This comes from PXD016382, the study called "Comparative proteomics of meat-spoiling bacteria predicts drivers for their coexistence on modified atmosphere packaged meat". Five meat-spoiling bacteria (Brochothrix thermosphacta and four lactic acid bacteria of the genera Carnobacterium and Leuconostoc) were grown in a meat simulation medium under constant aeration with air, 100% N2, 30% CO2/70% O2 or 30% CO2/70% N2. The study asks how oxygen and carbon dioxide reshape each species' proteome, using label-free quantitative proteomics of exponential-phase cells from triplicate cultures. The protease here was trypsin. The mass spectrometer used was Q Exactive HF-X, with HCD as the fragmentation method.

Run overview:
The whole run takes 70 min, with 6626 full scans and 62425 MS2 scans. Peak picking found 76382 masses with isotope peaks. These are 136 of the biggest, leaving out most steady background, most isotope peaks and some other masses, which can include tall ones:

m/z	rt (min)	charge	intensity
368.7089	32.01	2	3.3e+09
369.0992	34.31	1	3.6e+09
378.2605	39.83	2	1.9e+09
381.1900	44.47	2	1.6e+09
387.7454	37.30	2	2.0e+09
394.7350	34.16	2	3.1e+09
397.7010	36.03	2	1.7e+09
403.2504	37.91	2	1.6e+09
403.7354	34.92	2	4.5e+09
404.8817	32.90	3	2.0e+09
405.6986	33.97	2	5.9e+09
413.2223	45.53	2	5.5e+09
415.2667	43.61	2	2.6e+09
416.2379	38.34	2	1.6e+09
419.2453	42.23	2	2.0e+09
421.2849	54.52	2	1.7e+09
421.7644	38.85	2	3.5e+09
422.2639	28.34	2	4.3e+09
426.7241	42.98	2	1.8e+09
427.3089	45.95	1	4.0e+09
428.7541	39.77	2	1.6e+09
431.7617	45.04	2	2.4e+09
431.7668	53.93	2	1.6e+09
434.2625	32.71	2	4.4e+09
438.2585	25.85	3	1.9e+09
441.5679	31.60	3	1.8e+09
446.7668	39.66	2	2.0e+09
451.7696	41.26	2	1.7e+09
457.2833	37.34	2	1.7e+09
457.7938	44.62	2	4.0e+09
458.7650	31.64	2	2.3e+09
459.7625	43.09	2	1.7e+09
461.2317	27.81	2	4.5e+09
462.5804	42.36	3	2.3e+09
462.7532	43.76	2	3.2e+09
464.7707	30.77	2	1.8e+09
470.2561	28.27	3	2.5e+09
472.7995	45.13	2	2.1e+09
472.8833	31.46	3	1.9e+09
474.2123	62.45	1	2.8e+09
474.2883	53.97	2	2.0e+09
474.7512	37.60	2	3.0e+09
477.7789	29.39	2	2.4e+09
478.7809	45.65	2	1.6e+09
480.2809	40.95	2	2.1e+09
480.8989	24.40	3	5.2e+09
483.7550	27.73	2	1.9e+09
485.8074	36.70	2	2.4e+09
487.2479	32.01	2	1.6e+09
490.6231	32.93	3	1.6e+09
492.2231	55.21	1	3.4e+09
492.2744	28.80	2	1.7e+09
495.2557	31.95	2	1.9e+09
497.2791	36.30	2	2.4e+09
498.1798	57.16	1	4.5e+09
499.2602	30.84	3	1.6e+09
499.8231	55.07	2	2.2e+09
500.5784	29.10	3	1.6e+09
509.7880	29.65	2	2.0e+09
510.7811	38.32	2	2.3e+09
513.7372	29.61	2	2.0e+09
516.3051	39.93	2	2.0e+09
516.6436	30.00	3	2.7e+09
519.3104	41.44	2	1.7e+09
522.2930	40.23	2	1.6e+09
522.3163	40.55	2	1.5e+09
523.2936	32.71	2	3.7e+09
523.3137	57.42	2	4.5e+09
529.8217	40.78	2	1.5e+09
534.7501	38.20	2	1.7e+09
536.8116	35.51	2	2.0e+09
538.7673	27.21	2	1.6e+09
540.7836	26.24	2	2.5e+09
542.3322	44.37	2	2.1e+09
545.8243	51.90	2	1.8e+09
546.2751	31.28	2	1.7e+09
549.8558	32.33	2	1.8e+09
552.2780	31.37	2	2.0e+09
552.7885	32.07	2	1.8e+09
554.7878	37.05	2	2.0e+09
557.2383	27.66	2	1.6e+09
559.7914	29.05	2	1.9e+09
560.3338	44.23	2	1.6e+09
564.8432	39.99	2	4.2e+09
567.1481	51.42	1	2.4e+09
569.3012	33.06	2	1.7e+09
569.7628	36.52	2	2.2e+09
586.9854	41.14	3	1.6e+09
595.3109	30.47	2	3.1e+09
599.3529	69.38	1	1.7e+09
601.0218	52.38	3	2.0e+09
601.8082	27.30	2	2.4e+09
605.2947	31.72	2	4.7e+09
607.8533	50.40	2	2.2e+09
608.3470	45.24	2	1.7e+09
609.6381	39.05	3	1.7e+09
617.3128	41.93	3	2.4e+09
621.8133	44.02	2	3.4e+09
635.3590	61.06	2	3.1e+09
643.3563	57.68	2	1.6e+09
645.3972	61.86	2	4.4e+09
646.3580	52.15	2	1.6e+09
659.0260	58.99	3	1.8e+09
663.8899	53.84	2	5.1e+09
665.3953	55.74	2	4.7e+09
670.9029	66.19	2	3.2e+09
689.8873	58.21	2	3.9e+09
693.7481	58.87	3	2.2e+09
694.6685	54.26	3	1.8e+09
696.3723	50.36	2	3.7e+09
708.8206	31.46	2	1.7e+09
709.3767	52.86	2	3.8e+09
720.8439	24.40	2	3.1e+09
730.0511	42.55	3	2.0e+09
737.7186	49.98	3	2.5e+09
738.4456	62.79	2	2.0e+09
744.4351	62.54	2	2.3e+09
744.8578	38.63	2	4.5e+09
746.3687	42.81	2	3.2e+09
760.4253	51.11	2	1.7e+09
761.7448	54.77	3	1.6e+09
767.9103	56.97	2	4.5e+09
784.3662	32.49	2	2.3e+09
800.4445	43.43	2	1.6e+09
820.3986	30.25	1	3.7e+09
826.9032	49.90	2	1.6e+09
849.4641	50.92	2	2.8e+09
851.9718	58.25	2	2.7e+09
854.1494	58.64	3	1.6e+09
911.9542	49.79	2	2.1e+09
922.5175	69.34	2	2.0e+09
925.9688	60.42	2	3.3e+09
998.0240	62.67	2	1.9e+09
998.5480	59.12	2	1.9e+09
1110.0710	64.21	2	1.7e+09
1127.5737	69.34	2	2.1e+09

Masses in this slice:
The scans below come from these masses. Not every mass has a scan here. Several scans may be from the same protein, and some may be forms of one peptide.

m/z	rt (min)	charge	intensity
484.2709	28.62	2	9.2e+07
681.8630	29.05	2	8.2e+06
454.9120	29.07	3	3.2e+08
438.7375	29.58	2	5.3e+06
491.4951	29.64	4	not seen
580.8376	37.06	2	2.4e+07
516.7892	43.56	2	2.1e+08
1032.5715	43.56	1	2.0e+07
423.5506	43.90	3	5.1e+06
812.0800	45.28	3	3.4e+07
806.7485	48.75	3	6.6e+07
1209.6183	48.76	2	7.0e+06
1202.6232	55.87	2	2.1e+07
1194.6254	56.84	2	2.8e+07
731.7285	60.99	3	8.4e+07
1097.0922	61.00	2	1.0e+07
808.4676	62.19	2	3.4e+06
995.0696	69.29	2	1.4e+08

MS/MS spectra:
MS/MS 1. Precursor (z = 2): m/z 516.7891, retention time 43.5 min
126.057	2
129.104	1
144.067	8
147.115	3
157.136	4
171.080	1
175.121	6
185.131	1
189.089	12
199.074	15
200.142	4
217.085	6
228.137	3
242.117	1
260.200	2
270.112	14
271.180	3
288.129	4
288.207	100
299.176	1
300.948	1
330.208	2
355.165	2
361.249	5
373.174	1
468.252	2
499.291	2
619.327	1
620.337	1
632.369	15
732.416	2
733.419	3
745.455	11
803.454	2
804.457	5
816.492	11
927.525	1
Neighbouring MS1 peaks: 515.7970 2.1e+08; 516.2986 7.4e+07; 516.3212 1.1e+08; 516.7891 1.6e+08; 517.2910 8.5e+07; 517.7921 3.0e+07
Leading candidate: DTAIDGVTIK
Assignment confidence: almost certain, 99%
Protein: DAK2 domain-containing protein (RAK27_17205, A0AAW9K3M9)
Assignments: y1-H2O (129.104); y1 (147.115); a2 (189.089); b2-H2O (199.074); b2 (217.085); y2 (260.200); b3-H2O (270.112); y3 (361.249); int DGVT (373.174); y6 (632.369); y7 (745.455); y8 (816.492)

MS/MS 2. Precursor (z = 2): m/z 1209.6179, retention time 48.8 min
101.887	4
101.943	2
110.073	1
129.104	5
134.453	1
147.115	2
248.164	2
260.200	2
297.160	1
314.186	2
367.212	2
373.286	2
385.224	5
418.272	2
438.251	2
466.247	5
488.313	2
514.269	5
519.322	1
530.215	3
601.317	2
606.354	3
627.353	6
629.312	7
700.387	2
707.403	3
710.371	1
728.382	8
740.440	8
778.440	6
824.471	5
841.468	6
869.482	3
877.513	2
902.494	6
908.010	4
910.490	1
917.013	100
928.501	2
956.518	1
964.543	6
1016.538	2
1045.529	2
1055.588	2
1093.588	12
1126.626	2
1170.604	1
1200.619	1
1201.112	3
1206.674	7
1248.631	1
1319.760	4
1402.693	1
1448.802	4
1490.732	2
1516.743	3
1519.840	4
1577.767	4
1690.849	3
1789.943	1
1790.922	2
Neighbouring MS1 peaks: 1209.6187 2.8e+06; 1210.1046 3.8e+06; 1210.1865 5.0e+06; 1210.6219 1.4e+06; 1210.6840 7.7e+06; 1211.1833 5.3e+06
Leading candidate: SLGAHYVISGGQTMNPSTEDILK
Assignment confidence: almost certain, 99%
Protein: DAK2 domain-containing protein (RAK27_17205, A0AAW9K3M9)
Assignments: Imm-H (110.073); y1-H2O (129.104); y1 (147.115); y2 (260.200); y3 (373.286); a5 (438.251); b5 (466.247); y4 (488.313); int PSTED (530.215); a6 (601.317); b6 (629.312); a7 (700.387); b7-H2O (710.371); b7 (728.382); b8 (841.468); y8 (902.494); b9-H2O (910.490); b9 (928.501); y9 (1016.538); y19^2+ (1045.529); b12 (1170.604); parent-H2O^2+ (1200.619); parent-NH3^2+ (1201.112); y11 (1248.631); b14 (1402.693); y14 (1490.732); b15 (1516.743); y15 (1577.767); y16 (1690.849)

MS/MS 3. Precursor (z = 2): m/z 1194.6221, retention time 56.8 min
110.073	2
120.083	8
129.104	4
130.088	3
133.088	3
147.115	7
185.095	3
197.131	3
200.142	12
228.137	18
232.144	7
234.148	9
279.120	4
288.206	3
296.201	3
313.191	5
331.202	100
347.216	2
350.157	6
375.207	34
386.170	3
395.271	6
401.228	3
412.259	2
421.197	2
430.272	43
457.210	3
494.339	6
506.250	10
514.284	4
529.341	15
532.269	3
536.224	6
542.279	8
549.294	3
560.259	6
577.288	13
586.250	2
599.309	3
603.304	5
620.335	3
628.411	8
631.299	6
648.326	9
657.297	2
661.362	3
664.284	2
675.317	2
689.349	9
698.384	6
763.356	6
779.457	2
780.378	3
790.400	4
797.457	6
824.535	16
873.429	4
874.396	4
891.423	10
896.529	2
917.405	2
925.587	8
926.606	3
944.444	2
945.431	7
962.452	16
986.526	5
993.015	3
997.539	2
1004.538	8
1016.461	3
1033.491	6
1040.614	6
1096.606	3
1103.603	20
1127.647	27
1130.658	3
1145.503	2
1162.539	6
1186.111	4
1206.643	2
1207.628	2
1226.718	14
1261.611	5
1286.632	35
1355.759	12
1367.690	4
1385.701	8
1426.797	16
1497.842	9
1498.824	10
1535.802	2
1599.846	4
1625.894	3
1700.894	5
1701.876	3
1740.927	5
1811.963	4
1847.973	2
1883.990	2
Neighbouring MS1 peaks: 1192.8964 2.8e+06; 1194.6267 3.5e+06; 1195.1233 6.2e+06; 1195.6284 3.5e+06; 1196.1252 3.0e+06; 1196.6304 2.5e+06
Leading candidate: NIFMAADQAAEVSDTPVVVVPSK
Assignment confidence: almost certain, 99%
Protein: DAK2 domain-containing protein (RAK27_17205, A0AAW9K3M9)
Assignments: Imm-F (120.083); y1-H2O (129.104); y1-NH3 (130.088); y1 (147.115); int PS (185.095); int PV (197.131); a2 (200.142); b2 (228.137); y2 (234.148); int FM (279.120); int PVV (296.201); y3-H2O (313.191); y3 (331.202); a3 (347.216); int FMA (350.157); b3 (375.207); int AADQ (386.170); int PVVV (395.271); y4-H2O (412.259); int FMAA (421.197); y4 (430.272); int PVVVV (494.339); b4 (506.250); y5 (529.341); a5 (549.294); b5-NH3 (560.259); b5 (577.288); a6 (620.335); y6 (628.411); b6-NH3 (631.299); b6 (648.326); b7 (763.356); y8 (824.535); b8-NH3 (874.396); b8 (891.423); y9 (925.587); b9-H2O (944.444); b9-NH3 (945.431); b9 (962.452); b10-NH3 (1016.461); b10 (1033.491); y10 (1040.614); y11 (1127.647); b11-NH3 (1145.503); b11 (1162.539); parent-NH3^2+ (1186.111); y12 (1226.718); b12 (1261.611); y13 (1355.759); y14 (1426.797); y15 (1497.842); y16 (1625.894); y17 (1740.927); y18 (1811.963)

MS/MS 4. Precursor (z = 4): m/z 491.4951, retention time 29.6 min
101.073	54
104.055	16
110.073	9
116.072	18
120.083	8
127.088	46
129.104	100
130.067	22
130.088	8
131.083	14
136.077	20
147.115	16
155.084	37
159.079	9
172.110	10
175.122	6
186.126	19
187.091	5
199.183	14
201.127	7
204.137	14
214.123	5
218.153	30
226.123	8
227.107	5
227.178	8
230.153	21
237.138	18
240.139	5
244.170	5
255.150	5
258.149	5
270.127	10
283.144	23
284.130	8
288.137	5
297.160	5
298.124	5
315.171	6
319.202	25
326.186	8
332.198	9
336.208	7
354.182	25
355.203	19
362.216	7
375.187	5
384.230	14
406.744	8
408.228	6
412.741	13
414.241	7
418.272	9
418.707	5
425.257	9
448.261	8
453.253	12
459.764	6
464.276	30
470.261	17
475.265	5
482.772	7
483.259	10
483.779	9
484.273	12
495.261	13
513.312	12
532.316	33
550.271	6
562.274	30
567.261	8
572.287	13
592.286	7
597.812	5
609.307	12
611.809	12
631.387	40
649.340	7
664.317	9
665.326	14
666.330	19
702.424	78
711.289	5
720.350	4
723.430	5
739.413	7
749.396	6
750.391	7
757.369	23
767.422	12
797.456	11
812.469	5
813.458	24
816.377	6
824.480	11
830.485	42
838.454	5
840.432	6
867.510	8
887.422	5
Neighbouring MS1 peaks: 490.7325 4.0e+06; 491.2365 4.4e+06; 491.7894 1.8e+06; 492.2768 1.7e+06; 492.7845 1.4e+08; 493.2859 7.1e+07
Leading candidate: VHVHTEHPGEVMNYGQK at M+1
Assignment confidence: highly likely, 90%
Protein: DAK2 domain-containing protein (RAK27_17205, A0AAW9K3M9)
Assignments: Imm-Q (101.073); Imm-M (104.055); Imm-H (110.073); y1-H2O (129.104); y1-NH3 (130.088); Imm-Y (136.077); y1 (147.115); b2 (237.138); y2-NH3 (258.149); y3-NH3 (315.171); y3 (332.198); b3 (336.208); b10^3+ (375.187); y4 (495.261); b10^2+ (562.274); y5-NH3 (592.286); y5 (609.307); b11^2+ (611.809)

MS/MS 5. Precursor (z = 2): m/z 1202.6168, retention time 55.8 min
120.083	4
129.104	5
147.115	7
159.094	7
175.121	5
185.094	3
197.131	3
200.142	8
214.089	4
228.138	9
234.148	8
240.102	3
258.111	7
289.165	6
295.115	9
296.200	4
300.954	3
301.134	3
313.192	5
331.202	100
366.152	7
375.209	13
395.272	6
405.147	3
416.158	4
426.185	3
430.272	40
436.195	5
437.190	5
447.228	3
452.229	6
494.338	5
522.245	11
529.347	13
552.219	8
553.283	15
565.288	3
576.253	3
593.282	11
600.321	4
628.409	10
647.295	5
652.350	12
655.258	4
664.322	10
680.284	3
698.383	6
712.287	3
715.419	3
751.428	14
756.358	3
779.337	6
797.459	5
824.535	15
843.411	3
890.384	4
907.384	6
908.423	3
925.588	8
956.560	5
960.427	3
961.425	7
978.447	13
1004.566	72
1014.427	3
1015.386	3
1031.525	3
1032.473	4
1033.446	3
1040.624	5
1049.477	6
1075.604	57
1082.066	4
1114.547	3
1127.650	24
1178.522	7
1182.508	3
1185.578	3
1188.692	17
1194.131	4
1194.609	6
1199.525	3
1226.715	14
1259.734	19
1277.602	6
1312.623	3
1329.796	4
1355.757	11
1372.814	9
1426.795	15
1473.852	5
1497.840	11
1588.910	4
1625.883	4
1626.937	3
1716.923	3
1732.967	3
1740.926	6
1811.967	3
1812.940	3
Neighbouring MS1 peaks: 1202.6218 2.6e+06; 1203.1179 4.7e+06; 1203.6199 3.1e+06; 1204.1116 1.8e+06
Compared with scan 3, the neutral mass is about 15.99 Da heavier. Recurring here: that scan's y11, y12, y13, y14, y15, y16, y17 and y18. Shifted by that mass: scan 3's b4 to 522.245, b5 to 593.282, b6 to 664.322, b9 to 978.447, b10 to 1049.477.
Leading candidate: NIFM[Oxidation]AADQAAEVSDTPVVVVPSK
Assignment confidence: highly likely, 90%
Protein: DAK2 domain-containing protein (RAK27_17205, A0AAW9K3M9)
Assignments: Imm-F (120.083); y1-H2O (129.104); y1 (147.115); int PS (185.094); int PV (197.131); a2 (200.142); b2 (228.138); y2 (234.148); int AAD (258.111); int FM[Oxidation] (295.115); int PVV (296.200); y3-H2O (313.192); y3 (331.202); int FM[Oxidation]A (366.152); b3 (375.209); int PVVV (395.272); int M[Oxidation]AAD (405.147); y4 (430.272); int FM[Oxidation]AA (437.190); int PVVVV (494.338); b4 (522.245); y5 (529.347); a5 (565.288); b5-NH3 (576.253); b5 (593.282); b6-CH4SO (600.321); y6 (628.409); b6-NH3 (647.295); b6 (664.322); y8 (824.535); b8-CH4SO (843.411); b8-NH3 (890.384); y9 (925.588); b9-H2O (960.427); b9-NH3 (961.425); b9 (978.447); y10 (1040.624); b10 (1049.477); y11 (1127.650); b11 (1178.522); y12 (1226.715); b12 (1277.602); y13 (1355.757); y14 (1426.795); y15 (1497.840); y16 (1625.883); y17 (1740.926); y18 (1811.967)

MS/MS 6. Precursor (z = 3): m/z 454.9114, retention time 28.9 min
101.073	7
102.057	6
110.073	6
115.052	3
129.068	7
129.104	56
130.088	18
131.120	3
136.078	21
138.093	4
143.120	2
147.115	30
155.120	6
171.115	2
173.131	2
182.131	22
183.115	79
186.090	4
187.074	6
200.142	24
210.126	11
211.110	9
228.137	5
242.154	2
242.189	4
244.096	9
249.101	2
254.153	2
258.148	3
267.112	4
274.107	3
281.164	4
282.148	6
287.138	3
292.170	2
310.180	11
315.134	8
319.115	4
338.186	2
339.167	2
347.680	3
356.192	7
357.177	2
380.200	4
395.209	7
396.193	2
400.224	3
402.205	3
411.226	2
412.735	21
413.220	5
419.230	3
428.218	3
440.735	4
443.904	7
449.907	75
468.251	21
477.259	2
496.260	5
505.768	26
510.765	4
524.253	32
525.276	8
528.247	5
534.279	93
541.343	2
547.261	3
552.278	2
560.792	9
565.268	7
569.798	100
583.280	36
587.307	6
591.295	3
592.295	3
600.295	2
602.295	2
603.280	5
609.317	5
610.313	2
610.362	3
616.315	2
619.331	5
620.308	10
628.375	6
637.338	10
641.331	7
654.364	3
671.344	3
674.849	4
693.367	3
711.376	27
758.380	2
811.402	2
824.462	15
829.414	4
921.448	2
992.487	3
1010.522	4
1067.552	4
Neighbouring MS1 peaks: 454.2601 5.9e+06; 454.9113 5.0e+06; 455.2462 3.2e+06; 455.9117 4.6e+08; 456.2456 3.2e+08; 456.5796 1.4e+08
Leading candidate: LQHETILDHEK
Assignment confidence: highly likely, 90%
Protein: DAK2 domain-containing protein (RAK27_17205, A0AAW9K3M9)
Assignments: Imm-Q (101.073); Imm-E (102.057); Imm-H (110.073); y1-H2O (129.104); y1-NH3 (130.088); y1 (147.115); b2 (242.154); y2-H2O (258.148); y3-H2O (395.209); y3-NH3 (396.193); y3 (413.220); y7-H2O^2+ (419.230); y4 (528.247); y9-H2O^2+ (552.278); b5-H2O (591.295); b10-NH3^2+ (600.295); y10-H2O^2+ (616.315); y5 (641.331)

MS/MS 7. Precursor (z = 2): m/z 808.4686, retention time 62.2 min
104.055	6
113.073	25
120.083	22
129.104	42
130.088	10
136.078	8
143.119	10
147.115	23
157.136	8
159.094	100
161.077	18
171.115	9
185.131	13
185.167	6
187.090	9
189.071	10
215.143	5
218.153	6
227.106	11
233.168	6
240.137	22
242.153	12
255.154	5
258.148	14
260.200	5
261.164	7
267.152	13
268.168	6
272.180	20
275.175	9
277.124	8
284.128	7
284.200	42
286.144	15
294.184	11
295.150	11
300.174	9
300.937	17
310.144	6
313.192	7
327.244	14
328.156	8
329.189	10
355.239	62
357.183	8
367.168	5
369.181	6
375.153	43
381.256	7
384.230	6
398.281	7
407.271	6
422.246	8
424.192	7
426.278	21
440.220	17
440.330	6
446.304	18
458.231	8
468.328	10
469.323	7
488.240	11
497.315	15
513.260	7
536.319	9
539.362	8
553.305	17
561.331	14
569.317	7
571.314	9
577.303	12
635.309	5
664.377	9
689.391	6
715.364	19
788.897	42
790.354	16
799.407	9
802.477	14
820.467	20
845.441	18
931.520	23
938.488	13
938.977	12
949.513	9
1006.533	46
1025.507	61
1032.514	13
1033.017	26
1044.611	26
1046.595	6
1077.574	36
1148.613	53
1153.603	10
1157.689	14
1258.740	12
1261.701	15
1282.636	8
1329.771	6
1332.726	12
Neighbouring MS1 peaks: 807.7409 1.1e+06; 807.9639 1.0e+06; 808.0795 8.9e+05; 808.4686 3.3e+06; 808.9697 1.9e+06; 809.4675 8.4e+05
Leading candidate: GIIAIAAGEGVQELFK
Assignment confidence: almost certain, 99%
Protein: DAK2 domain-containing protein (RAK27_17205, A0AAW9K3M9)
Assignments: Imm-F (120.083); y1-H2O (129.104); y1-NH3 (130.088); a2 (143.119); y1 (147.115); b2 (171.115); b3 (284.200); int EGV (286.144); y2 (294.184); int IAAG (313.192); a4 (327.244); b4 (355.239); int VQE (357.183); y3 (407.271); a5 (440.330); b5 (468.328); y4 (536.319); b6 (539.362); y5 (664.377); y7 (820.467); y8 (949.513); y9 (1006.533); y10 (1077.574); y11 (1148.613); y12 (1261.701); y13 (1332.726)

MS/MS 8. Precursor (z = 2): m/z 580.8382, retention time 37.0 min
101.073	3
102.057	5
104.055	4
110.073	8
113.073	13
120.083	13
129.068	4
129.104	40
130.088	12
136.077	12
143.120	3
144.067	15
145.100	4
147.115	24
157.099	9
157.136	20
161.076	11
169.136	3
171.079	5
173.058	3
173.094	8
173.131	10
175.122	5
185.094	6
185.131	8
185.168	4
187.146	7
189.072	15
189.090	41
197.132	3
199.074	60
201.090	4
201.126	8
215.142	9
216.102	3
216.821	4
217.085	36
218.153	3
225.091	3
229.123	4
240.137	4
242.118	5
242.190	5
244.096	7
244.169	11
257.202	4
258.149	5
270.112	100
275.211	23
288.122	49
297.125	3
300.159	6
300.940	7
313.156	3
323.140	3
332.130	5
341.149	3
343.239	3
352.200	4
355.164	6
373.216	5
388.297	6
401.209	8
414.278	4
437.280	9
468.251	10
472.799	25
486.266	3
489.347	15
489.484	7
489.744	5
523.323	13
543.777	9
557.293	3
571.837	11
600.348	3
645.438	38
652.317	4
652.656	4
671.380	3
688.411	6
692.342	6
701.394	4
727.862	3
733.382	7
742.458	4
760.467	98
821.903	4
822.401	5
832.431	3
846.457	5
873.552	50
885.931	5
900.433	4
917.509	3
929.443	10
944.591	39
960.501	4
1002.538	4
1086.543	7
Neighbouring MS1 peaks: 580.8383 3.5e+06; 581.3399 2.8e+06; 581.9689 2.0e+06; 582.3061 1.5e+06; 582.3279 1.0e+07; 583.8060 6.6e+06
Compared with scan 1, this peptide measures about 128.10 Da heavier. The peaks in common include scan 1's b2 and y1. Shifted by that mass: that scan's y2 to 388.297 (y3 here), y3 to 489.347 (y4 here), y6 to 760.467 (y7 here), y7 to 873.552 (y8 here), y8 to 944.591 (y9 here).
Leading candidate: DTAIDGVTIKK
Assignment confidence: almost certain, 99%
Protein: DAK2 domain-containing protein (RAK27_17205, A0AAW9K3M9)
Assignments: y1-H2O (129.104); y1-NH3 (130.088); int TA-CO (145.100); y1 (147.115); int GV (157.099); int AI-CO (157.136); int DG (173.058); int TA (173.094); int VT-CO (173.131); int AI (185.131); int TI-CO (187.146); a2 (189.090); int TI-H2O (197.132); b2-H2O (199.074); int VT (201.126); int TI (215.142); b2 (217.085); int ID (229.123); int GVT-H2O (240.137); int IK (242.190); y2-H2O (257.202); int GVT (258.149); b3-H2O (270.112); y2 (275.211); b3 (288.122); int AID (300.159); int TIK (343.239); a4 (373.216); y3 (388.297); b4 (401.209); y8^2+ (437.280); y9^2+ (472.799); y4 (489.347); y10^2+ (523.323); parent-H2O^2+ (571.837); y6 (645.438); y7-H2O (742.458); y7 (760.467); y8 (873.552); y9 (944.591)

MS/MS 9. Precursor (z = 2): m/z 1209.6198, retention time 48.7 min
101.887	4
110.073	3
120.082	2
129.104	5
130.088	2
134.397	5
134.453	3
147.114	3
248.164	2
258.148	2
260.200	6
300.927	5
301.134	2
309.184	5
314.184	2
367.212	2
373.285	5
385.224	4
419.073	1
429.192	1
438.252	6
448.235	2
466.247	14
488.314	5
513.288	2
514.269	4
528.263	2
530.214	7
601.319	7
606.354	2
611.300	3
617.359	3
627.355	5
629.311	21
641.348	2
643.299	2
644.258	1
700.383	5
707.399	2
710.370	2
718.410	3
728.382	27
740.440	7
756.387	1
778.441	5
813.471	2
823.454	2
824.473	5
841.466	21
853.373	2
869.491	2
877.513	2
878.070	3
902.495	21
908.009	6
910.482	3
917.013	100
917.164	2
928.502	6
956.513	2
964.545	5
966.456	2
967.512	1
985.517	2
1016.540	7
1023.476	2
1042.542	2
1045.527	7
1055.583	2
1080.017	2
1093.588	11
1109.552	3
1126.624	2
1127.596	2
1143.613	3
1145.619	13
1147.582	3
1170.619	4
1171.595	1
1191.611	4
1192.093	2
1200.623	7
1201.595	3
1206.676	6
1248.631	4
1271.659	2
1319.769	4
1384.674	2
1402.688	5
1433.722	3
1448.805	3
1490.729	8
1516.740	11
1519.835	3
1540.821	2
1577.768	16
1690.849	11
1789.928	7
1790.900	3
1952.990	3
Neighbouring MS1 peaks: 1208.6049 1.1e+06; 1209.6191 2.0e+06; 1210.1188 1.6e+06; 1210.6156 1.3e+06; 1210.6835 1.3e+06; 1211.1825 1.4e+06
The same precursor as scan 2 and at about the same time. Shared peaks include that scan's y4, y8, y9, y11, y14, y15, y16 and y19^2+.
Leading candidate: SLGAHYVISGGQTMNPSTEDILK
Assignment confidence: almost certain, 99%
Protein: DAK2 domain-containing protein (RAK27_17205, A0AAW9K3M9)
Assignments: Imm-H (110.073); y1-H2O (129.104); y1-NH3 (130.088); y1 (147.114); b3 (258.148); y2 (260.200); int HY (301.134); y3 (373.285); int GAHY (429.192); a5 (438.252); b5-H2O (448.235); b5 (466.247); y4 (488.314); int HYVI (513.288); int PSTED (530.214); a6 (601.319); b6-H2O (611.300); y5 (617.359); b6 (629.311); int PSTEDI (643.299); a7 (700.383); b7-H2O (710.370); y6 (718.410); b7 (728.382); a8 (813.471); b8-H2O (823.454); b8 (841.466); y8 (902.495); b9-H2O (910.482); b9 (928.502); b10-H2O (967.512); b10 (985.517); y9 (1016.540); b20^2+ (1023.476); b11 (1042.542); y19^2+ (1045.527); b21^2+ (1080.017); y21^2+ (1109.552); y10 (1147.582); y11 (1248.631); b13 (1271.659); b14-H2O (1384.674); b14 (1402.688); y13 (1433.722); y14 (1490.729); b15 (1516.740); y15 (1577.768); y16 (1690.849); y17 (1789.928); y18 (1952.990)

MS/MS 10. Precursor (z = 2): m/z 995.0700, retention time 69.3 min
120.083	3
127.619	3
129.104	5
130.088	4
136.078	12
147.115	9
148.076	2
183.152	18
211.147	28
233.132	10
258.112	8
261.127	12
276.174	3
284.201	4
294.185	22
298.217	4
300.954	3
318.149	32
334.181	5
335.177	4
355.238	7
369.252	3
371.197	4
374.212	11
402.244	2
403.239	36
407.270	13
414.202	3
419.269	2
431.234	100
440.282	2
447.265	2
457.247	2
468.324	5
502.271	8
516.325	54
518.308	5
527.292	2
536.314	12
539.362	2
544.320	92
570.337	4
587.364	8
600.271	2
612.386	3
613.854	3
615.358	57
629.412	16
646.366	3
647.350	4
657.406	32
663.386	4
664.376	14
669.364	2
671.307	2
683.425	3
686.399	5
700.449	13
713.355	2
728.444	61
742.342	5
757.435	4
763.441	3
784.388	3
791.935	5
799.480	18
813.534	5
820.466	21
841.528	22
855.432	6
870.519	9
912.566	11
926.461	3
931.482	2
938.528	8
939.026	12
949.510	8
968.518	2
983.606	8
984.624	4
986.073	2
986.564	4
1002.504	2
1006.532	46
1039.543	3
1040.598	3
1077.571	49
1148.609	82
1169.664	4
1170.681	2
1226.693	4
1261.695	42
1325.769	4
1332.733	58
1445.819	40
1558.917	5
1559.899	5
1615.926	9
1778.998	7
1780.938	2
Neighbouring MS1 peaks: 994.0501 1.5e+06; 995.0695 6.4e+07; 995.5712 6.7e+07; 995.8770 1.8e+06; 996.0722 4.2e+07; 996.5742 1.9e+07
Relative to scan 7, this peptide measures about 373.20 Da heavier. Shared peaks include that scan's y5, y7, y8, y9, y10, y11, y12 and y13. Shifted by that mass: scan 7's b2 to 544.320 (b5 here), b3 to 657.406 (b6 here), b4 to 728.444 (b7 here), b5 to 841.528 (b8 here), b6 to 912.566 (b9 here).
Leading candidate: IPYGIIAIAAGEGVQELFK
Assignment confidence: almost certain, 99%
Protein: DAK2 domain-containing protein (RAK27_17205, A0AAW9K3M9)
Assignments: Imm-F (120.083); y1-H2O (129.104); y1-NH3 (130.088); Imm-Y (136.078); y1 (147.115); a2 (183.152); b2 (211.147); int PY-CO (233.132); int QE (258.112); int PY (261.127); y2-H2O (276.174); int GII (284.201); y2 (294.185); int IIA (298.217); int PYG (318.149); int YGI (334.181); int GIIA (355.238); int IAIA (369.252); int QEL (371.197); b3 (374.212); a4 (403.239); y3 (407.270); int EGVQ (414.202); b4 (431.234); int YGII (447.265); a5 (516.325); y4-H2O (518.308); y4 (536.314); b5 (544.320); int PYGIIA (615.358); a6 (629.412); y5-H2O (646.366); y5-NH3 (647.350); b6 (657.406); y5 (664.376); a7 (700.449); b7 (728.444); y6 (763.441); a8 (813.534); y7 (820.466); b8 (841.528); b9 (912.566); y18^2+ (938.528); y18^2+ M+1 (939.026); y8 (949.510); b10 (983.606); parent-NH3^2+ (986.564); y9 (1006.532); y10 (1077.571); y11 (1148.609); b12 (1169.664); b13 (1226.693); y12 (1261.695); b14 (1325.769); y13 (1332.733); y14 (1445.819); y15 (1558.917); y16 (1615.926); y17 (1778.998)

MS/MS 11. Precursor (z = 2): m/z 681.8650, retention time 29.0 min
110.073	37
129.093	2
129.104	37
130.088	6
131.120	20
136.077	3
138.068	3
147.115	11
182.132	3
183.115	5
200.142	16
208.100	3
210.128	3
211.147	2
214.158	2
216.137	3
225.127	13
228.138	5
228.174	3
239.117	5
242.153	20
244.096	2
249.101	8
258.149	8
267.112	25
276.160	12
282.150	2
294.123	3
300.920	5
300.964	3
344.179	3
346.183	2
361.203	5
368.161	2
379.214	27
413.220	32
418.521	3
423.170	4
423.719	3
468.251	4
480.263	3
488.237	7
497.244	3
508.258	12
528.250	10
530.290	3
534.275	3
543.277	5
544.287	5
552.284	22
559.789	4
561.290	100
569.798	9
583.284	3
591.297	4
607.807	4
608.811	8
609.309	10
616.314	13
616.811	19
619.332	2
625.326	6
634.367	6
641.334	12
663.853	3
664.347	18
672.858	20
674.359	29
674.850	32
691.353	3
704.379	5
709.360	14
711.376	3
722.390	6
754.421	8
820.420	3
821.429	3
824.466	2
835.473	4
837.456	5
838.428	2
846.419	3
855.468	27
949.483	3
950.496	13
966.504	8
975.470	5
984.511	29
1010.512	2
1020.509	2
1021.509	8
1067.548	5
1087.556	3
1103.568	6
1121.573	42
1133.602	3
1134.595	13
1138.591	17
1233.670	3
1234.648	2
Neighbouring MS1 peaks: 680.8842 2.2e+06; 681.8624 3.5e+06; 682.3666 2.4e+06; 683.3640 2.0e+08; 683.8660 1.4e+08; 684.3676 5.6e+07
The same neutral mass as scan 6, at another charge and at about the same time. Recurring here: that scan's b2, y1, y3, y4 and y5.
Leading candidate: LQHETILDHEK
Assignment confidence: almost certain, 99%
Protein: DAK2 domain-containing protein (RAK27_17205, A0AAW9K3M9)
Assignments: Imm-H (110.073); y1-H2O (129.104); y1-NH3 (130.088); y1 (147.115); a2 (214.158); b2-NH3 (225.127); int HE-CO (239.117); b2 (242.153); int HE-H2O (249.101); y2-H2O (258.149); int HE (267.112); y2 (276.160); b3-H2O (361.203); int HET (368.161); b3 (379.214); y3 (413.220); a4 (480.263); b4 (508.258); y4 (528.250); b9^2+ (544.287); y9-H2O^2+ (552.284); y9^2+ (561.290); b5-H2O (591.297); b10^2+ (608.811); b5 (609.309); y10-H2O^2+ (616.314); y10-NH3^2+ (616.811); y10^2+ (625.326); y5 (641.334); parent-H2O^2+ (672.858); b6-H2O (704.379); b6 (722.390); y6 (754.421); b7 (835.473); y7-H2O (837.456); y7 (855.468); b8 (950.496); y8-H2O (966.504); y8 (984.511); b9 (1087.556); y9-H2O (1103.568); y9 (1121.573)

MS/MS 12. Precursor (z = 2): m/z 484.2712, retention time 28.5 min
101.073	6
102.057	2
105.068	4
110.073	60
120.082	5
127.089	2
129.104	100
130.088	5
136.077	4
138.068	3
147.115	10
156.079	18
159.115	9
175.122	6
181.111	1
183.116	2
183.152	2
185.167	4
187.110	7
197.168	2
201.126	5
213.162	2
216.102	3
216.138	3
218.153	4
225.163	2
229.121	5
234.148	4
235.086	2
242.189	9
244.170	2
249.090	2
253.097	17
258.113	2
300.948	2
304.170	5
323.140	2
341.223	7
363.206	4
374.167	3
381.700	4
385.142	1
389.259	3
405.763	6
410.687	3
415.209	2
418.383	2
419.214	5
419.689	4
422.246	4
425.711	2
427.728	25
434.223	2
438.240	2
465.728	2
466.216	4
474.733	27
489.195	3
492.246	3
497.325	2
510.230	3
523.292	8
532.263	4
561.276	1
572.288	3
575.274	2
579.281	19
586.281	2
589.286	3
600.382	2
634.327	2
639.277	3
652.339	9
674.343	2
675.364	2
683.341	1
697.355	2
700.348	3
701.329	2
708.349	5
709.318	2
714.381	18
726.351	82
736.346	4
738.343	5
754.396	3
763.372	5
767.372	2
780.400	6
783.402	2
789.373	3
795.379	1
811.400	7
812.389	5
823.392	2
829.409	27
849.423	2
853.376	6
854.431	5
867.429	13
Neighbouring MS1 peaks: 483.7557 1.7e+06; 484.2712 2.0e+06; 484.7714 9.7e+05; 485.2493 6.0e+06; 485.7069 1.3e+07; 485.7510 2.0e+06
Leading candidate: IKFSETSR
Assignment confidence: almost certain, 99%
Protein: DAK2 domain-containing protein (RAK27_17205, A0AAW9K3M9)
Assignments: Imm-E (102.057); Imm-F (120.082); y1 (175.122); b2-NH3 (225.163); b2 (242.189); y3 (363.206); b3 (389.259); y7-NH3^2+ (419.214); y7^2+ (427.728); y4 (492.246); y5-H2O (561.276); y5 (579.281); y6-H2O (708.349); y6-NH3 (709.318); y6 (726.351)

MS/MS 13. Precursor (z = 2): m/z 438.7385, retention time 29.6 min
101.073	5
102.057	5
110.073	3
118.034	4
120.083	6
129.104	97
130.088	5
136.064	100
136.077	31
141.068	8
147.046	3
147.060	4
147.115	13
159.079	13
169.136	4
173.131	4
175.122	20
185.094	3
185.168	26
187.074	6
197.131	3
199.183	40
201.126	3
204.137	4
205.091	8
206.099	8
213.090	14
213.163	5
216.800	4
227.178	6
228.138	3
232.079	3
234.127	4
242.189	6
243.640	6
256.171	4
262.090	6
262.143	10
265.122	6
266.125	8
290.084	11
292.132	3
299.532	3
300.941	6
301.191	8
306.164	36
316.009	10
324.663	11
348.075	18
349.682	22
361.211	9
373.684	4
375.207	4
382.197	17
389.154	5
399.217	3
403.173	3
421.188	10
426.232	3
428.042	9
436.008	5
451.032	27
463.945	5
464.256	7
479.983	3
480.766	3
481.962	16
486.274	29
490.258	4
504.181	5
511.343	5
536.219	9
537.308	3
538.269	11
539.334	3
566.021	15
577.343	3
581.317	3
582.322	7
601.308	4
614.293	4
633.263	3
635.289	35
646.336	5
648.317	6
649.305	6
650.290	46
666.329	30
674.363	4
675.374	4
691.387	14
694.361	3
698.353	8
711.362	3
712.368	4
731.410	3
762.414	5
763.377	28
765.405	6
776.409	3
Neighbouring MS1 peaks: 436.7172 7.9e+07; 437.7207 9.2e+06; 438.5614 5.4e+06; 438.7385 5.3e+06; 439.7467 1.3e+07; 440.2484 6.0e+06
Leading candidate: IIC[Carbamidomethyl]EVDK
Assignment confidence: highly likely, 90%
Assignments: Imm-E (102.057); y1-H2O (129.104); y1-NH3 (130.088); y1 (147.115); a2 (199.183); b2 (227.178); y2 (262.143); y3 (361.211); y4 (490.258); y5-NH3 (633.263); y5 (650.290); y6 (763.377)

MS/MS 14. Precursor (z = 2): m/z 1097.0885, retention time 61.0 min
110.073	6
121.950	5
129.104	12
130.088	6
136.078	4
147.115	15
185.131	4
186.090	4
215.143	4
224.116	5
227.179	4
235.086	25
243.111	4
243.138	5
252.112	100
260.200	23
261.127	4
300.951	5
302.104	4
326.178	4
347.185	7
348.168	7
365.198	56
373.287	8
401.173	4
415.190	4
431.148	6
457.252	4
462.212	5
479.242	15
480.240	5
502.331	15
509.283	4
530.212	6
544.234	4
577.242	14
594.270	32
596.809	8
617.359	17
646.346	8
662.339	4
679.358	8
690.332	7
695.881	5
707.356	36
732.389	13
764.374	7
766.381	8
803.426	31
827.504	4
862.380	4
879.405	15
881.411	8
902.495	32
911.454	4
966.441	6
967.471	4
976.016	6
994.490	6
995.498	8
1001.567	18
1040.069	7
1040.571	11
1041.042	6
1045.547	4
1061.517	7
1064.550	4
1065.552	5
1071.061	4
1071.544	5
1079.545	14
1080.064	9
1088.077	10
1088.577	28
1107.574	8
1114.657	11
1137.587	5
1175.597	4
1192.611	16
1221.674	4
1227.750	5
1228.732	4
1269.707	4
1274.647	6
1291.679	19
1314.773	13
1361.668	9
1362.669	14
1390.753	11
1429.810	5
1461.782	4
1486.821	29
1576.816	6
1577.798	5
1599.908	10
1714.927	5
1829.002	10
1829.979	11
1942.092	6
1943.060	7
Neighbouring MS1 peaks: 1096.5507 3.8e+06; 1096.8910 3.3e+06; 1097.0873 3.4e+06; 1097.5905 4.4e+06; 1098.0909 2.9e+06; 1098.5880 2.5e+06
Leading candidate: NHLNDIGDSLLVVADDEIIK
Assignment confidence: almost certain, 99%
Protein: DAK2 domain-containing protein (RAK27_17205, A0AAW9K3M9)
Assignments: Imm-H (110.073); y1-H2O (129.104); y1-NH3 (130.088); y1 (147.115); int EI-CO (215.143); a2 (224.116); int LL (227.179); b2-NH3 (235.086); int EI (243.138); b2 (252.112); y2 (260.200); int ADD (302.104); b3-H2O (347.185); b3-NH3 (348.168); b3 (365.198); y3 (373.287); int DIGD (401.173); int ADDE (431.148); b4-NH3 (462.212); b4 (479.242); y4 (502.331); b5-NH3 (577.242); b5 (594.270); b11^2+ (596.809); y5 (617.359); b12^2+ (646.346); a6 (679.358); b6-NH3 (690.332); b13^2+ (695.881); b6 (707.356); y6 (732.389); b7 (764.374); y7 (803.426); b8-NH3 (862.380); b8 (879.405); y8 (902.495); b9 (966.441); y9 (1001.567); y19^2+ (1040.069); y19^2+ M+1 (1040.571); b10-H2O (1061.517); parent-H2O^2+ (1088.077); parent-NH3^2+ (1088.577); y10 (1114.657); b11 (1192.611); b12-NH3 (1274.647); b12 (1291.679); y12 (1314.773); b13 (1390.753); y13 (1429.810); b14 (1461.782); y14 (1486.821); b15 (1576.816); y15 (1599.908); y16 (1714.927)

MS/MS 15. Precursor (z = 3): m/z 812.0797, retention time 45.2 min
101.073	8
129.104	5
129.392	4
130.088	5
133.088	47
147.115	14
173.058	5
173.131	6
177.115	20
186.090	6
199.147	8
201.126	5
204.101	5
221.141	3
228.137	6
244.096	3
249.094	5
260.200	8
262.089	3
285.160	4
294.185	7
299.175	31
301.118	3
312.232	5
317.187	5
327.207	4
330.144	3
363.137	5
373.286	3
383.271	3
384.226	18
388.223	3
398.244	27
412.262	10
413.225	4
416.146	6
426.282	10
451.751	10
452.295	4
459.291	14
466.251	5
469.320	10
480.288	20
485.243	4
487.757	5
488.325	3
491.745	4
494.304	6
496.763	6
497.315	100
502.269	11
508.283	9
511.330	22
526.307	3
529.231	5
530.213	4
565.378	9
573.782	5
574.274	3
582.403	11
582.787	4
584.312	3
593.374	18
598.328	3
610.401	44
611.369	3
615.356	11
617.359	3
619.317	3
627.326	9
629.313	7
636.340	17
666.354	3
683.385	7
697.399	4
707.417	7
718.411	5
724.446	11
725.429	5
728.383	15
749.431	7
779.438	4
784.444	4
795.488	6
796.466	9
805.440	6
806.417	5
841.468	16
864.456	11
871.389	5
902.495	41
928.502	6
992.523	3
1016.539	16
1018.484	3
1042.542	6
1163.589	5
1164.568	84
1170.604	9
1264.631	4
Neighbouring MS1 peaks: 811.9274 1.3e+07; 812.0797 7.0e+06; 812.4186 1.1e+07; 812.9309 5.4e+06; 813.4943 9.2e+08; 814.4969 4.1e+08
Against scan 9, this peptide measures about 15.99 Da heavier. Shared peaks include scan 9's b11, y1, y2, y3, y5, y6, y8 and y9. Moved by the same mass: scan 9's y11 to 1264.631.
Leading candidate: SLGAHYVISGGQTM[Oxidation]NPSTEDILK
Assignment confidence: almost certain, 99%
Protein: DAK2 domain-containing protein (RAK27_17205, A0AAW9K3M9)
Assignments: Imm-Q (101.073); y1-H2O (129.104); y1-NH3 (130.088); y1 (147.115); a2 (173.131); b2 (201.126); y2 (260.200); y3 (373.286); y8^2+ (451.751); b5 (466.251); y10-NH3^2+ (573.782); y5 (617.359); b13-H2O^2+ (627.326); b6 (629.313); y6 (718.411); b7 (728.383); y7 (805.440); b8 (841.468); y8 (902.495); b9 (928.502); y9 (1016.539); b11 (1042.542); b12 (1170.604); y11 (1264.631)

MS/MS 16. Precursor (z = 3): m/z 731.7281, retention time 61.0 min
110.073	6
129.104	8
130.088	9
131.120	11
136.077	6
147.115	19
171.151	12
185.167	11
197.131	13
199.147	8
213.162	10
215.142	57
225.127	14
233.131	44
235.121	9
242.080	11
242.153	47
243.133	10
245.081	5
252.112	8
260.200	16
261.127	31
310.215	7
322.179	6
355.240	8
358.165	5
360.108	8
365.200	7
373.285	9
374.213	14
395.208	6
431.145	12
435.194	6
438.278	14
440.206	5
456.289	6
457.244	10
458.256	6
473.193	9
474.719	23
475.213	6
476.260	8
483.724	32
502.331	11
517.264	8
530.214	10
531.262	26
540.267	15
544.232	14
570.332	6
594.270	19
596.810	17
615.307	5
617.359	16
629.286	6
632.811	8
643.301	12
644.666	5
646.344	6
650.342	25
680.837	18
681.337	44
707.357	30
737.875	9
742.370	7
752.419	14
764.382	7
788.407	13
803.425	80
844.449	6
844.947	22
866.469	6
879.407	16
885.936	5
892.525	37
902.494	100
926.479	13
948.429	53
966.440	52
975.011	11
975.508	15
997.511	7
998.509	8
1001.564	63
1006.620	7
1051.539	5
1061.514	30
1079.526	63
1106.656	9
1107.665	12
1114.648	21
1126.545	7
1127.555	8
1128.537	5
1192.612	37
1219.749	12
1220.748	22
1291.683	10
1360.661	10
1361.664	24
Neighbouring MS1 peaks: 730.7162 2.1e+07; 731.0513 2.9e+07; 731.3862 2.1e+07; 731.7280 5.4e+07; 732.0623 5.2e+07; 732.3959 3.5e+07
Same neutral mass as scan 14, in a different charge state and at about the same time. The peaks in common include scan 14's y2, y3, y4, y5, y7, y8, y9 and y10.
Leading candidate: NHLNDIGDSLLVVADDEIIK
Assignment confidence: almost certain, 99%
Protein: DAK2 domain-containing protein (RAK27_17205, A0AAW9K3M9)
Assignments: Imm-H (110.073); y1-H2O (129.104); y1-NH3 (130.088); y1 (147.115); int VV-CO (171.151); int LV-CO (185.167); int VV (199.147); int LV (213.162); int DE (245.081); b2 (252.112); y2 (260.200); int DEI (358.165); int DDE (360.108); b3 (365.200); y3 (373.285); int ADDE (431.145); b8^2+ (440.206); int DDEI (473.193); b9-H2O^2+ (474.719); b9-NH3^2+ (475.213); b9^2+ (483.724); y4 (502.331); b10-H2O^2+ (531.262); b10^2+ (540.267); b5 (594.270); b11^2+ (596.810); y5 (617.359); b12^2+ (646.344); b6 (707.357); b7 (764.382); y7 (803.425); b8 (879.407); y8 (902.494); b9-H2O (948.429); b9 (966.440); y9 (1001.564); b10-H2O (1061.514); b10 (1079.526); y10 (1114.648); b11 (1192.612); b12 (1291.683)
Likely co-fragmented peptide: ELPYLTLPHEMNPFLGYR, charge 3, m/z 730.72; its peaks: y3 (395.208); y6 (752.419); y7 (866.469); y8 (997.511); y9 (1126.545); y11 (1360.661)

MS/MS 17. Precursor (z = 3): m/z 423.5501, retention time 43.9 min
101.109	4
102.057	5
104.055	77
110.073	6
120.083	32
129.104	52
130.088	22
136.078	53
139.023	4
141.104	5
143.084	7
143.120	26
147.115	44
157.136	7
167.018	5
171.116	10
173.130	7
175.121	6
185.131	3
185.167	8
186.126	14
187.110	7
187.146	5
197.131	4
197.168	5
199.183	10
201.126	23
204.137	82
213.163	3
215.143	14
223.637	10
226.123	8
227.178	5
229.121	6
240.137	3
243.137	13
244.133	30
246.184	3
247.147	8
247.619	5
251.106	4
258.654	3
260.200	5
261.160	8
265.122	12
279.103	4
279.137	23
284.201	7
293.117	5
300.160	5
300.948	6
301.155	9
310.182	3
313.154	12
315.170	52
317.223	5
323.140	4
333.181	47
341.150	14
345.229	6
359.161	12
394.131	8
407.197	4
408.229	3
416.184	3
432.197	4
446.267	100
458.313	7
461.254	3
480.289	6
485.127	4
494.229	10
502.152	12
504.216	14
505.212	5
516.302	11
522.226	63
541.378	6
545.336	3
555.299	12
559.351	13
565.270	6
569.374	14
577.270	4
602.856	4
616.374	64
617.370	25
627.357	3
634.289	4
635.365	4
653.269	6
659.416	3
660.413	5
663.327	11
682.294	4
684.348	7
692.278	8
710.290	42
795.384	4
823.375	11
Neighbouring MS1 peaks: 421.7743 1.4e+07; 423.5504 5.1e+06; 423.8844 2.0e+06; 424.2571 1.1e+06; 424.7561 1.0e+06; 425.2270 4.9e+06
Leading candidate: KDDYMGIIEGK
Assignment confidence: almost certain, 99%
Protein: DAK2 domain-containing protein (RAK27_17205, A0AAW9K3M9)
Assignments: a1 (101.109); Imm-E (102.057); Imm-M (104.055); y1-H2O (129.104); y1-NH3 (130.088); Imm-Y (136.078); int GI-CO (143.120); y1 (147.115); int GI (171.116); y2-H2O (186.126); y2-NH3 (187.110); int II-CO (199.183); y2 (204.137); int IE-CO (215.143); y4^2+ (223.637); b2-H2O (226.123); int II (227.178); int IE (243.137); b2 (244.133); int DY-CO (251.106); int DY (279.103); int GII (284.201); int IEG (300.160); y3-H2O (315.170); y3 (333.181); b3-H2O (341.150); b3 (359.161); int DDY (394.131); y4 (446.267); a4 (494.229); b4-H2O (504.216); b4 (522.226); y5 (559.351); y6 (616.374); b5 (653.269); a6 (682.294); b6-H2O (692.278); b6 (710.290); a7 (795.384); b7 (823.375)

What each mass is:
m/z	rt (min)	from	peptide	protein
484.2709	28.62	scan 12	IKFSETSR	DAK2 domain-containing protein (A0AAW9K3M9)
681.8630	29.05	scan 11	LQHETILDHEK	DAK2 domain-containing protein (A0AAW9K3M9)
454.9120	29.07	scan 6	LQHETILDHEK	DAK2 domain-containing protein (A0AAW9K3M9)
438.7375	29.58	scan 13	IIC[Carbamidomethyl]EVDK	-
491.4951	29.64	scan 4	VHVHTEHPGEVMNYGQK at M+1	DAK2 domain-containing protein (A0AAW9K3M9)
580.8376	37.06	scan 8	DTAIDGVTIKK	DAK2 domain-containing protein (A0AAW9K3M9)
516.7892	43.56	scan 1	DTAIDGVTIK	DAK2 domain-containing protein (A0AAW9K3M9)
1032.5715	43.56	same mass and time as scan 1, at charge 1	DTAIDGVTIK	DAK2 domain-containing protein (A0AAW9K3M9)
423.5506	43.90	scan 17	KDDYMGIIEGK	DAK2 domain-containing protein (A0AAW9K3M9)
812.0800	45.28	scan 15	SLGAHYVISGGQTM[Oxidation]NPSTEDILK	DAK2 domain-containing protein (A0AAW9K3M9)
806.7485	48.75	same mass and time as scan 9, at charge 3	SLGAHYVISGGQTMNPSTEDILK	DAK2 domain-containing protein (A0AAW9K3M9)
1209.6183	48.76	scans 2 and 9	SLGAHYVISGGQTMNPSTEDILK	DAK2 domain-containing protein (A0AAW9K3M9)
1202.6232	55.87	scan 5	NIFM[Oxidation]AADQAAEVSDTPVVVVPSK	DAK2 domain-containing protein (A0AAW9K3M9)
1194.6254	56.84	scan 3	NIFMAADQAAEVSDTPVVVVPSK	DAK2 domain-containing protein (A0AAW9K3M9)
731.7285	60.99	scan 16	NHLNDIGDSLLVVADDEIIK	DAK2 domain-containing protein (A0AAW9K3M9)
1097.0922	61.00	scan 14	NHLNDIGDSLLVVADDEIIK	DAK2 domain-containing protein (A0AAW9K3M9)
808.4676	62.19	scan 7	GIIAIAAGEGVQELFK	DAK2 domain-containing protein (A0AAW9K3M9)
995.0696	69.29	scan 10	IPYGIIAIAAGEGVQELFK	DAK2 domain-containing protein (A0AAW9K3M9)

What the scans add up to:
- Scans 1, 2, 3, 4, 5, 6, 7, 8, 9, 10, 11, 12, 14, 15, 16 and 17: 11 peptides of DAK2 domain-containing protein (RAK27_17205, A0AAW9K3M9). These scans cover residues 270-306, 320-330, 338-379, 397-419 and 462-490 of its 555 residues.